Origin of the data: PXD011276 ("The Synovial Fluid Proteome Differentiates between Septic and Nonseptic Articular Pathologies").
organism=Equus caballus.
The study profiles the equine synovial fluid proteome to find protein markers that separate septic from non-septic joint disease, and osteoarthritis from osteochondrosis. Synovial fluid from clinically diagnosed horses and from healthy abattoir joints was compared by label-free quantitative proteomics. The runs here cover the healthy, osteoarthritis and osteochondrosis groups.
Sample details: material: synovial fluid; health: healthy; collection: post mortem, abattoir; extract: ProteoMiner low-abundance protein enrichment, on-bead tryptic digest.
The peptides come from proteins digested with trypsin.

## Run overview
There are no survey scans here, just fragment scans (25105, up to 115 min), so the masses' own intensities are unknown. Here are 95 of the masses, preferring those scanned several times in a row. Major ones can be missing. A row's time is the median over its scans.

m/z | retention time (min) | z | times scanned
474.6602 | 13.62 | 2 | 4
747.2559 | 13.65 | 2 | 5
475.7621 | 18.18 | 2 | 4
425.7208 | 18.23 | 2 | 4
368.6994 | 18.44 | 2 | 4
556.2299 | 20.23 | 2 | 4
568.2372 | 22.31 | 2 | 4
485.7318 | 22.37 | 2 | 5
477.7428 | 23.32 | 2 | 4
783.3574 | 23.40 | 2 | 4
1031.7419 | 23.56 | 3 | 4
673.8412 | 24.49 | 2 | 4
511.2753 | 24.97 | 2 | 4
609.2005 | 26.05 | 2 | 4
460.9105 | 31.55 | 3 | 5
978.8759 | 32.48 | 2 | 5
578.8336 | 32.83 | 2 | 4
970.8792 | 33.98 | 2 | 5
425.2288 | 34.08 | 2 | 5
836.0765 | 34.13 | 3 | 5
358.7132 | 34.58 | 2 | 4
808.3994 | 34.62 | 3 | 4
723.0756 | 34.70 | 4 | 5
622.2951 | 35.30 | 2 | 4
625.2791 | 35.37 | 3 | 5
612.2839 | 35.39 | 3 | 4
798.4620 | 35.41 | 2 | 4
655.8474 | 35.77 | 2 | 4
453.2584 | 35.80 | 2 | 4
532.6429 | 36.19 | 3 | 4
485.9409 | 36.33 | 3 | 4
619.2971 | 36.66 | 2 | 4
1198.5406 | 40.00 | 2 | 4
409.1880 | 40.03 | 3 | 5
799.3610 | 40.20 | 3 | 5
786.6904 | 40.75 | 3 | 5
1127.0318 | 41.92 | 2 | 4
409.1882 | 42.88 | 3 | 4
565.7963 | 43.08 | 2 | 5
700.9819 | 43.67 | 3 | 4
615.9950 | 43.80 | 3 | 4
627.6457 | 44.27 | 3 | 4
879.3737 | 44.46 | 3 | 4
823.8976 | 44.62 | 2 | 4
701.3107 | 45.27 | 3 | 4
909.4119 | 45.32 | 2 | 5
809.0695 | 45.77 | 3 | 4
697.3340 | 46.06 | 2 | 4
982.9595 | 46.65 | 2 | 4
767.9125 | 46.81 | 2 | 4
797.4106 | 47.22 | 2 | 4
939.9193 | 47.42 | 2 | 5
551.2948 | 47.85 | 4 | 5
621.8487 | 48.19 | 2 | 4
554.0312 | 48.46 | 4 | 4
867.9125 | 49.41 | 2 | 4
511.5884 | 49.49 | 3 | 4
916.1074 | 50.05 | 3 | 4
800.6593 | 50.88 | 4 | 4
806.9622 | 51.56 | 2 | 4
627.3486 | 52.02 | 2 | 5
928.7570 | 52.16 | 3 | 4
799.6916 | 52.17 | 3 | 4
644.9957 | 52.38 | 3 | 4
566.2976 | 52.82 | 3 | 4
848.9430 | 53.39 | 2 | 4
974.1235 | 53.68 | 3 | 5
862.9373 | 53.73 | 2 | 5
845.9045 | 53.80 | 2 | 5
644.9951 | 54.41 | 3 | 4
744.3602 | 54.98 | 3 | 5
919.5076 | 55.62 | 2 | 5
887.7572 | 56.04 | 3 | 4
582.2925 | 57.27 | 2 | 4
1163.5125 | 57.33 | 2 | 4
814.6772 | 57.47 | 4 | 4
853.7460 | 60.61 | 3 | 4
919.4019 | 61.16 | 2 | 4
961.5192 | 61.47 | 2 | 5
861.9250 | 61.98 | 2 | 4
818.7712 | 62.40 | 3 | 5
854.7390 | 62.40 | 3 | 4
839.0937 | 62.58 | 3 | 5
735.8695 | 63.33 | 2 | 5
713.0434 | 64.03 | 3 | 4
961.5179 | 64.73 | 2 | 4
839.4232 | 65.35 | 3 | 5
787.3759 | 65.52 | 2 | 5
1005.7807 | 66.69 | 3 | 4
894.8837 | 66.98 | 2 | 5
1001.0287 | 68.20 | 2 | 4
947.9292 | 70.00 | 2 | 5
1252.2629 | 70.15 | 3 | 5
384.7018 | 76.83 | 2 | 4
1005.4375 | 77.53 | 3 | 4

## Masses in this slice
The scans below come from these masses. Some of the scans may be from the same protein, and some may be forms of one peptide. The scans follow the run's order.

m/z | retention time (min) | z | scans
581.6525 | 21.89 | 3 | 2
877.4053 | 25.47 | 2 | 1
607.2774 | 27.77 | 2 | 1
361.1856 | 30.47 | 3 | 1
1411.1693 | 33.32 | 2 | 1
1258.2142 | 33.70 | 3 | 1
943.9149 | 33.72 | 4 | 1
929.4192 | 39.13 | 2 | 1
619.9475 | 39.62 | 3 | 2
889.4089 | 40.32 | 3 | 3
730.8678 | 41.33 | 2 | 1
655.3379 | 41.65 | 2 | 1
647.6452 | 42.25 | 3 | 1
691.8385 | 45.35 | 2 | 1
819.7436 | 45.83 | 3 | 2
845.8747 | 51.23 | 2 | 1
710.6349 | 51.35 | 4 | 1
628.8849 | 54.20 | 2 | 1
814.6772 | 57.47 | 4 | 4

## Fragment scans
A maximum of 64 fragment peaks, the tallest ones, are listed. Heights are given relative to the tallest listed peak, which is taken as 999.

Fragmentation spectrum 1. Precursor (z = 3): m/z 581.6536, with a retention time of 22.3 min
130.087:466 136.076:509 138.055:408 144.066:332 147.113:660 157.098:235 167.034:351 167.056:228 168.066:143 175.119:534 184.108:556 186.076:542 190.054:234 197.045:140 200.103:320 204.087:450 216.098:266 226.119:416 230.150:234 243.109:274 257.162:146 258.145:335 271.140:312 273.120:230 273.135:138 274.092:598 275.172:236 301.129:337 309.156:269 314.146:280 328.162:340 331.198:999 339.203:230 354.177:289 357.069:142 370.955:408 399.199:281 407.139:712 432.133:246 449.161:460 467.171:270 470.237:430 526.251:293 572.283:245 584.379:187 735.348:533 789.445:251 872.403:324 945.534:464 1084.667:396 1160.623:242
Interpretation: (cam)-VNGAAISQGVQTTKPSK, more likely than not, 75%
What each peak is: 331.198 y3+, 147.113 y1+, 130.087 y1-NH3+, 945.534 y9+, 470.237 b5+, 328.162 b3+, 200.103 int(GAA), 271.140 b2+, 399.199 b4+, 314.146 int(NGAA), 243.109 int(NGA), 789.445 y7+, 1160.623 y11+, 157.098 b1+, 230.150 y4++, 273.120 int(SQG)

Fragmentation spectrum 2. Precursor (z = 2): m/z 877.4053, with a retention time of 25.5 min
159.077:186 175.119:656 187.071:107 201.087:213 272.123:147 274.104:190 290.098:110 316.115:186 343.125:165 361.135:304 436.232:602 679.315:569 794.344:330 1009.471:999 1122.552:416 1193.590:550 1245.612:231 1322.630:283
Interpretation: ASSDAEALSKDQDFNR, almost certain, 99%
What each peak is: 1009.471 y8+, 175.119 y1+, 436.232 y3+, 679.315 y5+, 1193.590 y10+, 1122.552 y9+, 794.344 y6+, 361.135 b4+, 1322.630 y11+, 201.087 int(AE), 274.104 int(SDA), 159.077 b2+, 316.115 int(DAE), 343.125 b4-H2O+, 272.123 int(AEA), 290.098 int(SSD), 187.071 int(DA)

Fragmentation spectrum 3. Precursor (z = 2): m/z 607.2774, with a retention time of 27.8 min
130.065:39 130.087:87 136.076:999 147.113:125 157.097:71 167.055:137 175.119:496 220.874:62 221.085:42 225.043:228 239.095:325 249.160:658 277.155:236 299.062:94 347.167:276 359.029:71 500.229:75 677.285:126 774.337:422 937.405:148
Interpretation: LYYPSQDGDR, almost certain, 99%
What each peak is: 136.076 imm. Y, 249.160 a2+, 175.119 y1+, 774.337 y7+, 347.167 y3+, 277.155 b2+, 937.405 y8+, 677.285 y6+

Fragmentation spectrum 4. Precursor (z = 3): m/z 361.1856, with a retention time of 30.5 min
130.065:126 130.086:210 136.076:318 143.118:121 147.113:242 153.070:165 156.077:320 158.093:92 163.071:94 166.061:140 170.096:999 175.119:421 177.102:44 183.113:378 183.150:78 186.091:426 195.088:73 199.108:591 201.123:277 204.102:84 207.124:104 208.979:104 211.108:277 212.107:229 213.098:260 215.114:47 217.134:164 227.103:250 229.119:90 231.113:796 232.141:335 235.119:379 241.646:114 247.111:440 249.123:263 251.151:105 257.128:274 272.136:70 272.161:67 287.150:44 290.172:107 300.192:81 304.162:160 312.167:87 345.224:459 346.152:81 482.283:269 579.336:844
Interpretation: EFPEPHLGR, almost certain, 99%
What each peak is: 579.336 y5+, 345.224 y3+, 175.119 y1+, 232.141 y2+, 482.283 y4+, 249.123 a2+, 241.646 y4++, 290.172 y5++, 158.093 y1-NH3+, 215.114 y2-NH3+

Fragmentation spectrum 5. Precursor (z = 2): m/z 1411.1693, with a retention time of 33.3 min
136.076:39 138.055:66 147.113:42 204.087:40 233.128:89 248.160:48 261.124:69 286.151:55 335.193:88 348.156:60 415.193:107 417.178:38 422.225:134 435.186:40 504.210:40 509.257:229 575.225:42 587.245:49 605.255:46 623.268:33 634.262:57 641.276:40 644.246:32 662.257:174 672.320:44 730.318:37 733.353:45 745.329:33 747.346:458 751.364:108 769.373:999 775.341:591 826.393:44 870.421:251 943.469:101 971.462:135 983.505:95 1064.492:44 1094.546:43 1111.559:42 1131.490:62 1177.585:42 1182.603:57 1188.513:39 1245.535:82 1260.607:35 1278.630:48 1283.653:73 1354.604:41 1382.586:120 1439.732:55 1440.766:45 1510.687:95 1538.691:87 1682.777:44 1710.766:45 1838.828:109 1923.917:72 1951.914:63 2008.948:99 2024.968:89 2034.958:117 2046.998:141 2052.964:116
Interpretation: REEC(cam)SIPVC(cam)GGHGVTAQLTPYSSSTK, almost certain, 99%
What each peak is: 769.373 y7+, 775.341 b6+, 747.346 a6+, 870.421 y8+, 509.257 y5+, 662.257 b5+, 2046.998 y20+, 971.462 b8+, 422.225 y4+, 1382.586 b12+, 2034.958 b19-H2O+, 2052.964 b19+, 1838.828 b17+, 751.364 y7-H2O+, 415.193 b3+, 943.469 a8+, 983.505 y9+, 1510.687 a14+, 233.128 int(PY-CO), 2024.968 a19+, 335.193 y3+, 1538.691 b14+, 1245.535 b11+, 1283.653 y12+, 1923.917 a18+, 261.124 int(PY), 1951.914 b18+, 1131.490 b9+, 348.156 int(PYS), 1182.603 y11+, 634.262 a5+, 286.151 b2+, 1439.732 y14+, 248.160 y2+, 1710.766 b16+, 1682.777 a16+, 672.320 y6+, 1094.546 y10-NH3+, 575.225 b4+, 1111.559 y10+, 147.113 y1+, 1354.604 a12+, 435.186 int(PYSS), 1188.513 b10+, 136.076 imm. Y, 623.268 int(PYSSST), 644.246 b5-H2O+

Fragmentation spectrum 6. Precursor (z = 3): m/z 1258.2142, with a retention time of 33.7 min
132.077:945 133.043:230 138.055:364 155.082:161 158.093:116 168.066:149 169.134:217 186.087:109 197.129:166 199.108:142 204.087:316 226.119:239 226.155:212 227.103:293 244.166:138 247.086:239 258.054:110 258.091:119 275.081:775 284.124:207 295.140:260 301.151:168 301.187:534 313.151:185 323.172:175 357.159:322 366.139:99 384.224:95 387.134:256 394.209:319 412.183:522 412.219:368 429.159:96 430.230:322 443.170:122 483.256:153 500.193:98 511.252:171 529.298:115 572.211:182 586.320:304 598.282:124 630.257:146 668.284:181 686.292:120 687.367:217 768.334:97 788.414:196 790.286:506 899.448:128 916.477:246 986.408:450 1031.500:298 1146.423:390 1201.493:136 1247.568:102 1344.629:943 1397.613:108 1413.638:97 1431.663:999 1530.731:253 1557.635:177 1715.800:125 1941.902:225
Interpretation: NC(cam)PGASVPKDEC(cam)C(cam)PVC(cam)PEGQVSPTDDQTTGVEGPK, almost certain, 99%
What each peak is: 1431.663 y14+, 1344.629 y13+, 275.081 b2+, 301.187 y3+, 412.183 int(PEGQ), 790.286 int(PKDEC(cam)C(cam)), 412.219 y4-H2O+, 357.159 int(C(cam)PV), 430.230 y4+, 586.320 y6+, 1031.500 y10+, 227.103 int(PE), 387.134 int(C(cam)PE), 1530.731 y15+, 916.477 y9+, 247.086 a2+, 226.119 int(PGA), 133.043 imm. C(cam), 1941.902 y19+, 687.367 y7+, 169.134 int(VP-CO), 226.155 y2-H2O+, 284.124 int(PEG), 788.414 y8+, 313.151 int(PGAS), 668.284 b7-H2O+, 511.252 int(PEGQV), 197.129 int(VP), 155.082 int(PG), 630.257 int(PKDEC(cam)), 199.108 int(PT), 244.166 y2+, 899.448 y9-NH3+, 1715.800 y17+, 598.282 int(PEGQVS), 686.292 b7+, 258.091 int(C(cam)P), 158.093 int(GQ-CO), 529.298 y5+, 258.054 b2-NH3+, 186.087 int(GQ), 1247.568 y12+, 500.193 b5+, 1413.638 y14-H2O+, 429.159 b4+

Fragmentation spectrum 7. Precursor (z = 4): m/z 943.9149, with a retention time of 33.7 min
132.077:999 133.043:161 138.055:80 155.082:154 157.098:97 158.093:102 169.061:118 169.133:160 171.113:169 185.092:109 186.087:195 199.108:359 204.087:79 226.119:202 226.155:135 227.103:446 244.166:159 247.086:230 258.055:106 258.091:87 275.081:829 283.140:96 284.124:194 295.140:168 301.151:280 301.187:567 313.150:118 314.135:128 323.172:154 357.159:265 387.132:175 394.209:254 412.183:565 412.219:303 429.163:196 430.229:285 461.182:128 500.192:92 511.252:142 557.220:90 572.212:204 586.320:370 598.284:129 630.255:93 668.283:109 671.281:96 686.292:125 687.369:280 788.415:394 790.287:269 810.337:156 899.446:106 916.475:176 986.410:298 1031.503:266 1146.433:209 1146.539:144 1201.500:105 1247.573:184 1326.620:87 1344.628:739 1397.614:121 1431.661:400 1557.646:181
Same neutral mass as scan 6, in a different charge state and at about the same time. Recurring here: scan 6's y6+, y7+, y8+, y9+, y10+, y12+, y13+ and y14+.
Interpretation: NC(cam)PGASVPKDEC(cam)C(cam)PVC(cam)PEGQVSPTDDQTTGVEGPK, highly likely, 90%
What each peak is: 275.081 b2+, 1344.628 y13+, 301.187 y3+, 412.183 int(PEGQ), 227.103 int(PE), 1431.661 y14+, 788.415 y8+, 586.320 y6+, 199.108 int(PT), 412.219 y4-H2O+, 430.229 y4+, 687.369 y7+, 790.287 int(PKDEC(cam)C(cam)), 1031.503 y10+, 357.159 int(C(cam)PV), 247.086 a2+, 226.119 int(PGA), 429.163 int(PTDD), 186.087 int(GQ), 284.124 int(PEG), 1247.573 y12+, 916.475 y9+, 387.132 int(C(cam)PE), 171.113 int(PT-CO), 133.043 imm. C(cam), 244.166 y2+, 155.082 int(PG), 1146.539 y11+, 511.252 int(PEGQV), 226.155 y2-H2O+, 598.284 int(PEGQVS), 314.135 int(PTD), 686.292 b7+, 313.150 int(PGAS), 185.092 int(SP), 668.283 b7-H2O+, 258.055 b2-NH3+, 899.446 y9-NH3+, 158.093 int(GQ-CO), 157.098 int(GV), 630.255 int(PKDEC(cam)), 500.192 b5+, 557.220 int(PTDDQ), 258.091 int(C(cam)P), 1326.620 y13-H2O+

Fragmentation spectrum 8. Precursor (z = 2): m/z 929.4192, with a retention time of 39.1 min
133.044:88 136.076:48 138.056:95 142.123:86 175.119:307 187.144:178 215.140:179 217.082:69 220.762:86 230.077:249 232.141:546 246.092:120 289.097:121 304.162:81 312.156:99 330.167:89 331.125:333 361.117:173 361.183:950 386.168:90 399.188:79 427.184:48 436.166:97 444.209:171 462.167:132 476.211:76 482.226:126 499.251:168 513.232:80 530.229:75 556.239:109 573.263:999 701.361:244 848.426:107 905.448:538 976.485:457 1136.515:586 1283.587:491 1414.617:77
Interpretation: ITDNMFC(cam)AGFKPDEGR, almost certain, 99%
What each peak is: 573.263 y5+, 361.183 y3+, 1136.515 y10+, 232.141 y2+, 905.448 y8+, 1283.587 y11+, 976.485 y9+, 331.125 int(TDN), 175.119 y1+, 230.077 int(DN), 701.361 y6+, 215.140 b2+, 187.144 a2+, 361.117 int(DNM), 444.209 b4+, 462.167 int(TDNM), 289.097 int(C(cam)AG), 246.092 int(NM), 556.239 y5-NH3+, 848.426 y7+, 312.156 b3-H2O+, 436.166 int(FC(cam)AG), 330.167 b3+, 133.044 imm. C(cam), 1414.617 y12+, 476.211 y4+, 217.082 int(TD), 427.184 b4-NH3+

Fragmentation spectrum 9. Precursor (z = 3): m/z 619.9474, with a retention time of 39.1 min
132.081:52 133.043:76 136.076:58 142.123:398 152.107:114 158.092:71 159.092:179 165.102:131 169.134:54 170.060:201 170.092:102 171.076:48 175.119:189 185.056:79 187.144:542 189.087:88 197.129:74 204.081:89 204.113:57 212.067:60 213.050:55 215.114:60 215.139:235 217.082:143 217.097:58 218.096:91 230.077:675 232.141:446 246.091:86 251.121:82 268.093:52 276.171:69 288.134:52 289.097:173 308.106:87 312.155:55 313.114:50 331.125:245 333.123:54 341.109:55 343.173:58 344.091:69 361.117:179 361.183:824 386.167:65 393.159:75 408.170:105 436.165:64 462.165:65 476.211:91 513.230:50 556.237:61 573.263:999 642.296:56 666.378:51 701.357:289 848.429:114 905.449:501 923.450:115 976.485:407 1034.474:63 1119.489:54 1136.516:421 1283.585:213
Same neutral mass as scan 8, at another charge and at about the same time. Shared peaks include that scan's y4+, y5+, y6+, y7+, y8+, y9+, y10+ and y11+.
Interpretation: ITDNMFC(cam)AGFKPDEGR, almost certain, 99%
What each peak is: 573.263 y5+, 361.183 y3+, 230.077 int(DN), 187.144 a2+, 905.449 y8+, 232.141 y2+, 1136.516 y10+, 976.485 y9+, 701.357 y6+, 331.125 int(TDN), 215.139 b2+, 1283.585 y11+, 175.119 y1+, 361.117 int(DNM), 289.097 int(C(cam)AG), 217.082 int(TD), 848.429 y7+, 218.096 int(NM-CO), 476.211 y4+, 189.087 int(TD-CO), 308.106 int(FC(cam)), 246.091 int(NM), 133.043 imm. C(cam), 393.159 int(NMF), 197.129 b2-H2O+, 158.092 y1-NH3+, 276.171 int(FK), 462.165 int(TDNM), 436.165 int(FC(cam)AG), 556.237 y5-NH3+, 215.114 y2-NH3+, 343.173 y3-H2O+, 642.296 y11++, 312.155 b3-H2O+, 1119.489 y10-NH3+, 313.114 int(TDN-H2O)

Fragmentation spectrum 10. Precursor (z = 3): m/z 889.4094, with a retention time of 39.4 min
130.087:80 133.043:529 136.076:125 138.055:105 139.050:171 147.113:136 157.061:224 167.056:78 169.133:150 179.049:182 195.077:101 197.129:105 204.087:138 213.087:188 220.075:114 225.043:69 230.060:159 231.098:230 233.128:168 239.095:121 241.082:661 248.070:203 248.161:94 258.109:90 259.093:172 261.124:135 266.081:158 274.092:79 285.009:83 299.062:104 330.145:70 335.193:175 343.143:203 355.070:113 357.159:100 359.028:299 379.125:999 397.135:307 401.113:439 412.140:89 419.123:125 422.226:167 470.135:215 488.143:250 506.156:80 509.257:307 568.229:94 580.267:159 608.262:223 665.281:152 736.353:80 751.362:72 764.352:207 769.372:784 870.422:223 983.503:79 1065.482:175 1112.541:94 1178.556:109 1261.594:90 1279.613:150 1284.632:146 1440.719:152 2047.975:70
Relative to scan 5, this peptide measures about 155.12 Da lighter. Recurring here: that scan's y1+, y2+, y3+, y4+, y5+, y7+, y8+ and y9+. Shifted by that mass: that scan's y14+ to 1284.632 (y12+ here).
Interpretation: EEC(cam)SIPVC(cam)GGHGVTAQ(deam)LTPYSSSTK, almost certain, 99%
What each peak is: 769.372 y7+, 241.082 b2-H2O+, 133.043 imm. C(cam), 401.113 b3-H2O+, 509.257 y5+, 488.143 b4-H2O+, 231.098 a2+, 870.422 y8+, 608.262 int(PVC(cam)GGH), 335.193 y3+, 259.093 b2+, 422.226 y4+, 1440.719 y14+, 1284.632 y12+, 147.113 y1+, 419.123 b3+, 136.076 imm. Y, 357.159 int(PVC(cam)), 248.161 y2+, 1112.541 y10+, 412.140 int(C(cam)GGH), 130.087 y1-NH3+, 506.156 b4+, 983.503 y9+, 751.362 y7-H2O+, 2047.975 y20+

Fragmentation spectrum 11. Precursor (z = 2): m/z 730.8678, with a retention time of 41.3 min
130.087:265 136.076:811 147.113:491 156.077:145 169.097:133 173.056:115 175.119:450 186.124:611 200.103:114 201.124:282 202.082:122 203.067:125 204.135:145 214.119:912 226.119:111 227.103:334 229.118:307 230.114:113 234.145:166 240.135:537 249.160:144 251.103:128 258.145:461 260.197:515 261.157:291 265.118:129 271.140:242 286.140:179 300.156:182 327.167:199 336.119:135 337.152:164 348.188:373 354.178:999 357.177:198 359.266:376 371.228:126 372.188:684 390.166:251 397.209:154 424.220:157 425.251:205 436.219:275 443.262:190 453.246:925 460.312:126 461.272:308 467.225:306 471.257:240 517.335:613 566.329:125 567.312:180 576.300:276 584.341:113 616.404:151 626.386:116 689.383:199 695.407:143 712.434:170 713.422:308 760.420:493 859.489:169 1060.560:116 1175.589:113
Interpretation: GDIDSNVALDLSNK, almost certain, 99%
What each peak is: 372.188 int(SNVA), 760.420 y7+, 147.113 y1+, 258.145 a3+, 348.188 y3+, 461.272 y4+, 261.157 y2+, 576.300 y5+, 130.087 y1-NH3+, 689.383 y6+, 443.262 y4-H2O+, 300.156 int(ALD), 286.140 b3+, 859.489 y8+, 1060.560 y10+, 173.056 b2+, 1175.589 y11+

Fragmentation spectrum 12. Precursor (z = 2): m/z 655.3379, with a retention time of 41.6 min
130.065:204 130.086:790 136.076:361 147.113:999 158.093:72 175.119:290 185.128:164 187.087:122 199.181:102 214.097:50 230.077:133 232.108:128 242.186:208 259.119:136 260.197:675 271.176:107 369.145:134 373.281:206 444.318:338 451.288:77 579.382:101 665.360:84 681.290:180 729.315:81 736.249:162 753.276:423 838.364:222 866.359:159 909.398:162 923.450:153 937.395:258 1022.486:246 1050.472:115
Interpretation: DNLDRDIALLK, carrying an aluminium ion in place of three protons (+23.958 Da) at an undetermined site, highly likely, 90%
What each peak is: 147.113 y1+, 130.086 y1-NH3+, 260.197 y2+, 753.276 b6+, 444.318 y4+, 937.395 b8+, 1022.486 a9+, 838.364 a7+, 242.186 y2-H2O+, 373.281 y3+, 185.128 int(IA), 909.398 a8+, 736.249 b6-NH3+, 866.359 b7+, 230.077 b2+, 1050.472 b9+

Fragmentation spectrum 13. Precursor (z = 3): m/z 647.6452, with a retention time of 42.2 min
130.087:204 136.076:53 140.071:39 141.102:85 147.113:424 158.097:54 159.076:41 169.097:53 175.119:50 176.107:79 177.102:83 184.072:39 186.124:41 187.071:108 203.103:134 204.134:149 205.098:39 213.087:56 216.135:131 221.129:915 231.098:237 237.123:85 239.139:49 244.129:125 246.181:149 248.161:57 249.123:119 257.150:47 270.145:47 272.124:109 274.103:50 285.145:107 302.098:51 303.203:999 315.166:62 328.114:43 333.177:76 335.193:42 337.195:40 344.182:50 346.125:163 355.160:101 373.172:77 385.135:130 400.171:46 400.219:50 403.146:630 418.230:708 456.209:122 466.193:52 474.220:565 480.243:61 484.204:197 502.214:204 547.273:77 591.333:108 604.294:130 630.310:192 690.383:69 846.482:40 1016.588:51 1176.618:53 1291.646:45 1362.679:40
Interpretation: TFGSGEADC(cam)GLRPLFE(cam)K, more likely than not, 70%; alternatively TFGSGEADC(cam)GLRPLFEK(cam), less likely, 5%
Positional isomers that this scan does not fully resolve.
What each peak is (best match): 221.129 a2+, 147.113 y1+, 130.087 y1-NH3+, 249.123 b2+, 333.177 y2+, 690.383 y5+, 315.166 y2-H2O+, 480.243 y3+, 1176.618 y9+, 1016.588 y8+, 274.103 int(SGE), 1291.646 y10+, 1362.679 y11+, 846.482 y6+

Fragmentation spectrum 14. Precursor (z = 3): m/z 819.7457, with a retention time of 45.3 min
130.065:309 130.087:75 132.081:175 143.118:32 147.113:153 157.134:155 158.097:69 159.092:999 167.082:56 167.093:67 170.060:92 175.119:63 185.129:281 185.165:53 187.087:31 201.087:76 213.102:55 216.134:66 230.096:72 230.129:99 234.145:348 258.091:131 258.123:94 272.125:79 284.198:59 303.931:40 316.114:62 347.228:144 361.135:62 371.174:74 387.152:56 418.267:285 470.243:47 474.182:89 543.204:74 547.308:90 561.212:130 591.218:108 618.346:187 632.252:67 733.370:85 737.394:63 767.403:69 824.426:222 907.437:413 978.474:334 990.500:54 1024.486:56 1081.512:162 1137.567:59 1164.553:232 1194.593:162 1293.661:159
Interpretation: LAVTTH(cam)GSPC(cam)LVWASSDAEALSK, more likely than not, 70%
What each peak is: 159.092 imm. W, 907.437 y9+, 234.145 y2+, 978.474 y10+, 418.267 y4+, 185.129 b2+, 1164.553 y11+, 824.426 b8+, 618.346 y6+, 1194.593 b11+, 1081.512 b10+, 1293.661 b12+, 157.134 a2+, 147.113 y1+, 347.228 y3+, 258.091 int(PC(cam)), 230.129 int(WA-CO), 258.123 int(WA), 547.308 y5+, 733.370 y7+, 272.125 int(AEA), 201.087 int(AE), 130.087 y1-NH3+, 371.174 int(PC(cam)L), 230.096 int(PC(cam)-CO), 216.134 y2-H2O+, 737.394 b7+, 316.114 int(DAE), 361.135 int(ASSD), 284.198 b3+, 387.152 int(DAEA), 470.243 int(PC(cam)LV)

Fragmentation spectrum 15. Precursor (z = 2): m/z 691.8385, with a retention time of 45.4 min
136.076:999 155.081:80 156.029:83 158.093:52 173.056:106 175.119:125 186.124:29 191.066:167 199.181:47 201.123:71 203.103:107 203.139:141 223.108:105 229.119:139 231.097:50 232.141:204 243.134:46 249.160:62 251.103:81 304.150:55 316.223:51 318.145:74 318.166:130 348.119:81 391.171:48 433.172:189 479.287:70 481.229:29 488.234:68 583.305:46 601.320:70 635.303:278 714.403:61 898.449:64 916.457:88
Interpretation: TEKELLDSYIDG, almost certain, 99%
What each peak is: 136.076 imm. Y, 191.066 y2+, 229.119 int(LD), 203.103 a2+, 173.056 y2-H2O+, 223.108 int(SY-CO), 916.457 b8+, 251.103 int(SY), 201.123 int(LD-CO), 601.320 b5+, 488.234 b4+, 898.449 b8-H2O+, 714.403 b6+, 304.150 y3+, 231.097 b2+, 243.134 int(EL), 583.305 b5-H2O+

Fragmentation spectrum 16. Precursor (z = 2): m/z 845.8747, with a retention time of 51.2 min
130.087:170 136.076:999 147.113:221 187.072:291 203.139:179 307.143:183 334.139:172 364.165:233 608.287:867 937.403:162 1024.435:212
Interpretation: EGFYGLSAEEPFGC(cam)K, almost certain, 99%
What each peak is: 136.076 imm. Y, 608.287 y5+, 187.072 b2+, 364.165 y3+, 147.113 y1+, 1024.435 y9+, 307.143 y2+, 334.139 b3+, 130.087 y1-NH3+, 937.403 y8+

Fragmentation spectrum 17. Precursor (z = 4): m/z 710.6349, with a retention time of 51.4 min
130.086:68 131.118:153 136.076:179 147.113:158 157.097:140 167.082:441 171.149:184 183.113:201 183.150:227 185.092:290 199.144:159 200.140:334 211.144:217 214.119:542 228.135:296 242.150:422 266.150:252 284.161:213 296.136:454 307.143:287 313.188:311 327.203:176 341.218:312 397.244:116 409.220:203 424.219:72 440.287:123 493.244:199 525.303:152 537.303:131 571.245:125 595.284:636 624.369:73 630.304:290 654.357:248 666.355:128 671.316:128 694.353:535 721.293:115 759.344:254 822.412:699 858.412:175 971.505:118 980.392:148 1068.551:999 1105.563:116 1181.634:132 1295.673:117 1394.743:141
Interpretation: TGHIGEVQPSVLQVVNLPIVEHSVC(cam)K, almost certain, 99%
What each peak is: 1068.551 y9+, 822.412 b8+, 595.284 b6+, 214.119 int(VN), 694.353 b7+, 296.136 b3+, 167.082 int(PS-H2O), 242.150 int(LQ), 200.140 int(VQ-CO), 341.218 int(VLQ), 313.188 int(VVN), 228.135 int(VQ), 185.092 int(PS), 630.304 y5+, 307.143 y2+, 759.344 y6+, 266.150 int(PSV-H2O), 183.150 int(LP-CO), 211.144 int(LP), 284.161 int(PSV), 409.220 b4+, 493.244 y4+, 171.149 int(VV-CO), 327.203 int(QVV), 858.412 y7+, 199.144 int(VV), 147.113 y1+, 525.303 int(PSVLQ), 1394.743 y12+, 157.097 int(PS-CO), 1181.634 y10+, 666.355 a7+, 440.287 int(VLQV), 971.505 y8+, 1295.673 y11+, 397.244 int(PSVL), 1105.563 b11+, 624.369 int(PSVLQV), 130.086 y1-NH3+

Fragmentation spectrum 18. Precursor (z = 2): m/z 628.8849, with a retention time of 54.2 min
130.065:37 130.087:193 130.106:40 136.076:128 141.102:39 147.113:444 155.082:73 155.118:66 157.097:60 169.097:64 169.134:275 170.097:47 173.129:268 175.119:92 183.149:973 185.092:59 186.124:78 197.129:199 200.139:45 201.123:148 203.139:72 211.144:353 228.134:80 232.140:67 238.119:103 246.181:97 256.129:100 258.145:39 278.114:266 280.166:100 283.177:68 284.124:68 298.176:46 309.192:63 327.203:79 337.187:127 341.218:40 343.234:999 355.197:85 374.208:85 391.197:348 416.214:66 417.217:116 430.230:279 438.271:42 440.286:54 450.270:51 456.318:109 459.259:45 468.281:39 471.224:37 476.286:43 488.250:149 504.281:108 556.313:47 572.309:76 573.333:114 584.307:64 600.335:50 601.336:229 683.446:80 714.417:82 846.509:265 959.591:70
Interpretation: LSPIYNLIPVK, almost certain, 99%
What each peak is: 343.234 y3+, 147.113 y1+, 391.197 int(IYN), 173.129 a2+, 846.509 y7+, 601.336 int(PIYNL), 130.087 y1-NH3+, 488.250 int(PIYN), 201.123 b2+, 136.076 imm. Y, 456.318 y4+, 504.281 int(IYNL), 280.166 b3-H2O+, 246.181 y2+, 374.208 int(PIY), 714.417 int(PIYNLI), 683.446 y6+, 959.591 y8+, 556.313 b5-H2O+, 298.176 b3+, 438.271 int(NLIP), 341.218 int(NLI)

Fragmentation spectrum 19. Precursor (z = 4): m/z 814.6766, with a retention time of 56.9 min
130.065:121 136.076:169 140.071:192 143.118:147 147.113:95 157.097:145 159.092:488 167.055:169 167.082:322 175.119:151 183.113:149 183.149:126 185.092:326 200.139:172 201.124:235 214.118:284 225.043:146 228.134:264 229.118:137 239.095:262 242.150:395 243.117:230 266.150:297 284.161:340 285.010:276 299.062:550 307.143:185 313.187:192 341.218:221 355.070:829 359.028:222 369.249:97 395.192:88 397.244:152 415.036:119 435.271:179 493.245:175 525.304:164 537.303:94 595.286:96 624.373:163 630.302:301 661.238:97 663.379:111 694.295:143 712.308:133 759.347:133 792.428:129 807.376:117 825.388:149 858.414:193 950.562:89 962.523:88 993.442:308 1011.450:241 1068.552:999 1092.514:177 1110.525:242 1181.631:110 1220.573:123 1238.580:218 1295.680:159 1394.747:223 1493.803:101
Against scan 17, the neutral mass is about 416.17 Da heavier. The peaks in common include that scan's y4+, y5+, y6+, y7+, y9+, y10+, y11+ and y12+. Shifted by that mass: that scan's b3+ to 712.308 (b6+ here), b4+ to 825.388 (b7+ here), b6+ to 1011.450 (b9+ here), b7+ to 1110.525 (b10+ here), b8+ to 1238.580 (b11+ here).
Interpretation: ETWTGHIGEVQPSVLQVVNLPIVEHSVC(cam)K, almost certain, 99%
What each peak is: 1068.552 y9+, 159.092 imm. W, 284.161 int(PSV), 993.442 b9-H2O+, 630.302 y5+, 266.150 int(PSV-H2O), 1110.525 b10+, 1011.450 b9+, 1394.747 y12+, 341.218 int(VLQ), 1238.580 b11+, 858.414 y7+, 313.187 int(VVN), 307.143 y2+, 1092.514 b10-H2O+, 493.245 y4+, 525.304 int(PSVLQ), 624.373 int(PSVLQV), 1295.680 y11+, 397.244 int(PSVL), 825.388 b7+, 694.295 b6-H2O+, 712.308 b6+, 759.347 y6+, 1220.573 b11-H2O+, 807.376 b7-H2O+, 1181.631 y10+, 1493.803 y13+, 147.113 y1+

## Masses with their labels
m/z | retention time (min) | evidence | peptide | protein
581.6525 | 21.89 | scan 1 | (cam)-VNGAAISQGVQTTKPSK (uncertain) | a variant or close relative of IGL, if the peptide is right
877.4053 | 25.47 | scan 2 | ASSDAEALSKDQDFNR | Prothrombin (F7BFJ1)
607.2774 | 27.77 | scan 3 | LYYPSQDGDR | PLA2G7
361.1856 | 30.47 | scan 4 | EFPEPHLGR | APOM
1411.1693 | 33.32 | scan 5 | REEC(cam)SIPVC(cam)GGHGVTAQLTPYSSSTK | Prothrombin (F7BFJ1)
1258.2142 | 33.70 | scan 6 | NC(cam)PGASVPKDEC(cam)C(cam)PVC(cam)PEGQVSPTDDQTTGVEGPK | COL1A1
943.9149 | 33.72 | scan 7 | NC(cam)PGASVPKDEC(cam)C(cam)PVC(cam)PEGQVSPTDDQTTGVEGPK | COL1A1
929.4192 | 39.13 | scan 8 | ITDNMFC(cam)AGFKPDEGR | Prothrombin (F7BFJ1)
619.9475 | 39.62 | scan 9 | ITDNMFC(cam)AGFKPDEGR | Prothrombin (F7BFJ1)
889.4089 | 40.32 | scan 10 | EEC(cam)SIPVC(cam)GGHGVTAQ(deam)LTPYSSSTK | Prothrombin (F7BFJ1)
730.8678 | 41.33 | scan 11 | GDIDSNVALDLSNK | PLA2G7
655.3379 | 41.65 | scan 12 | DNLDRDIALLK, carrying an aluminium ion in place of three protons (+23.958 Da) at an undetermined site | Prothrombin (F7BFJ1)
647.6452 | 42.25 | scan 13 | TFGSGEADC(cam)GLRPLFE(cam)K (uncertain) | Prothrombin (F7BFJ1), if the peptide is right
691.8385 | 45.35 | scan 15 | TEKELLDSYIDG | Prothrombin (F7BFJ1)
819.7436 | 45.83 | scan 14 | LAVTTH(cam)GSPC(cam)LVWASSDAEALSK (uncertain) | Prothrombin (F7BFJ1), if the peptide is right
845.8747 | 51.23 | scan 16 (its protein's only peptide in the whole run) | EGFYGLSAEEPFGC(cam)K | LAMB1 (rests on one peptide)
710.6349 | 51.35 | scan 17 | TGHIGEVQPSVLQVVNLPIVEHSVC(cam)K | Prothrombin (F7BFJ1)
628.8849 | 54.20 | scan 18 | LSPIYNLIPVK | C9
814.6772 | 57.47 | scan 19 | ETWTGHIGEVQPSVLQVVNLPIVEHSVC(cam)K | Prothrombin (F7BFJ1)

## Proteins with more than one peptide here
- Scans 2, 5, 8, 9, 10, 12, 15, 17 and 19: 8 peptides of Prothrombin (F2, F7BFJ1). These scans cover residues 179-204, 238-253, 351-362, 457-467, 509-537 and 544-559 of its 622 residues. Scans 13 and 14 may belong here too.
- Scans 3 and 11: 2 peptides of 1-alkyl-2-acetylglycerophosphocholine esterase (PLA2G7, A0A9L0S6X4). These scans cover residues 151-160 and 442-455 of its 512 residues.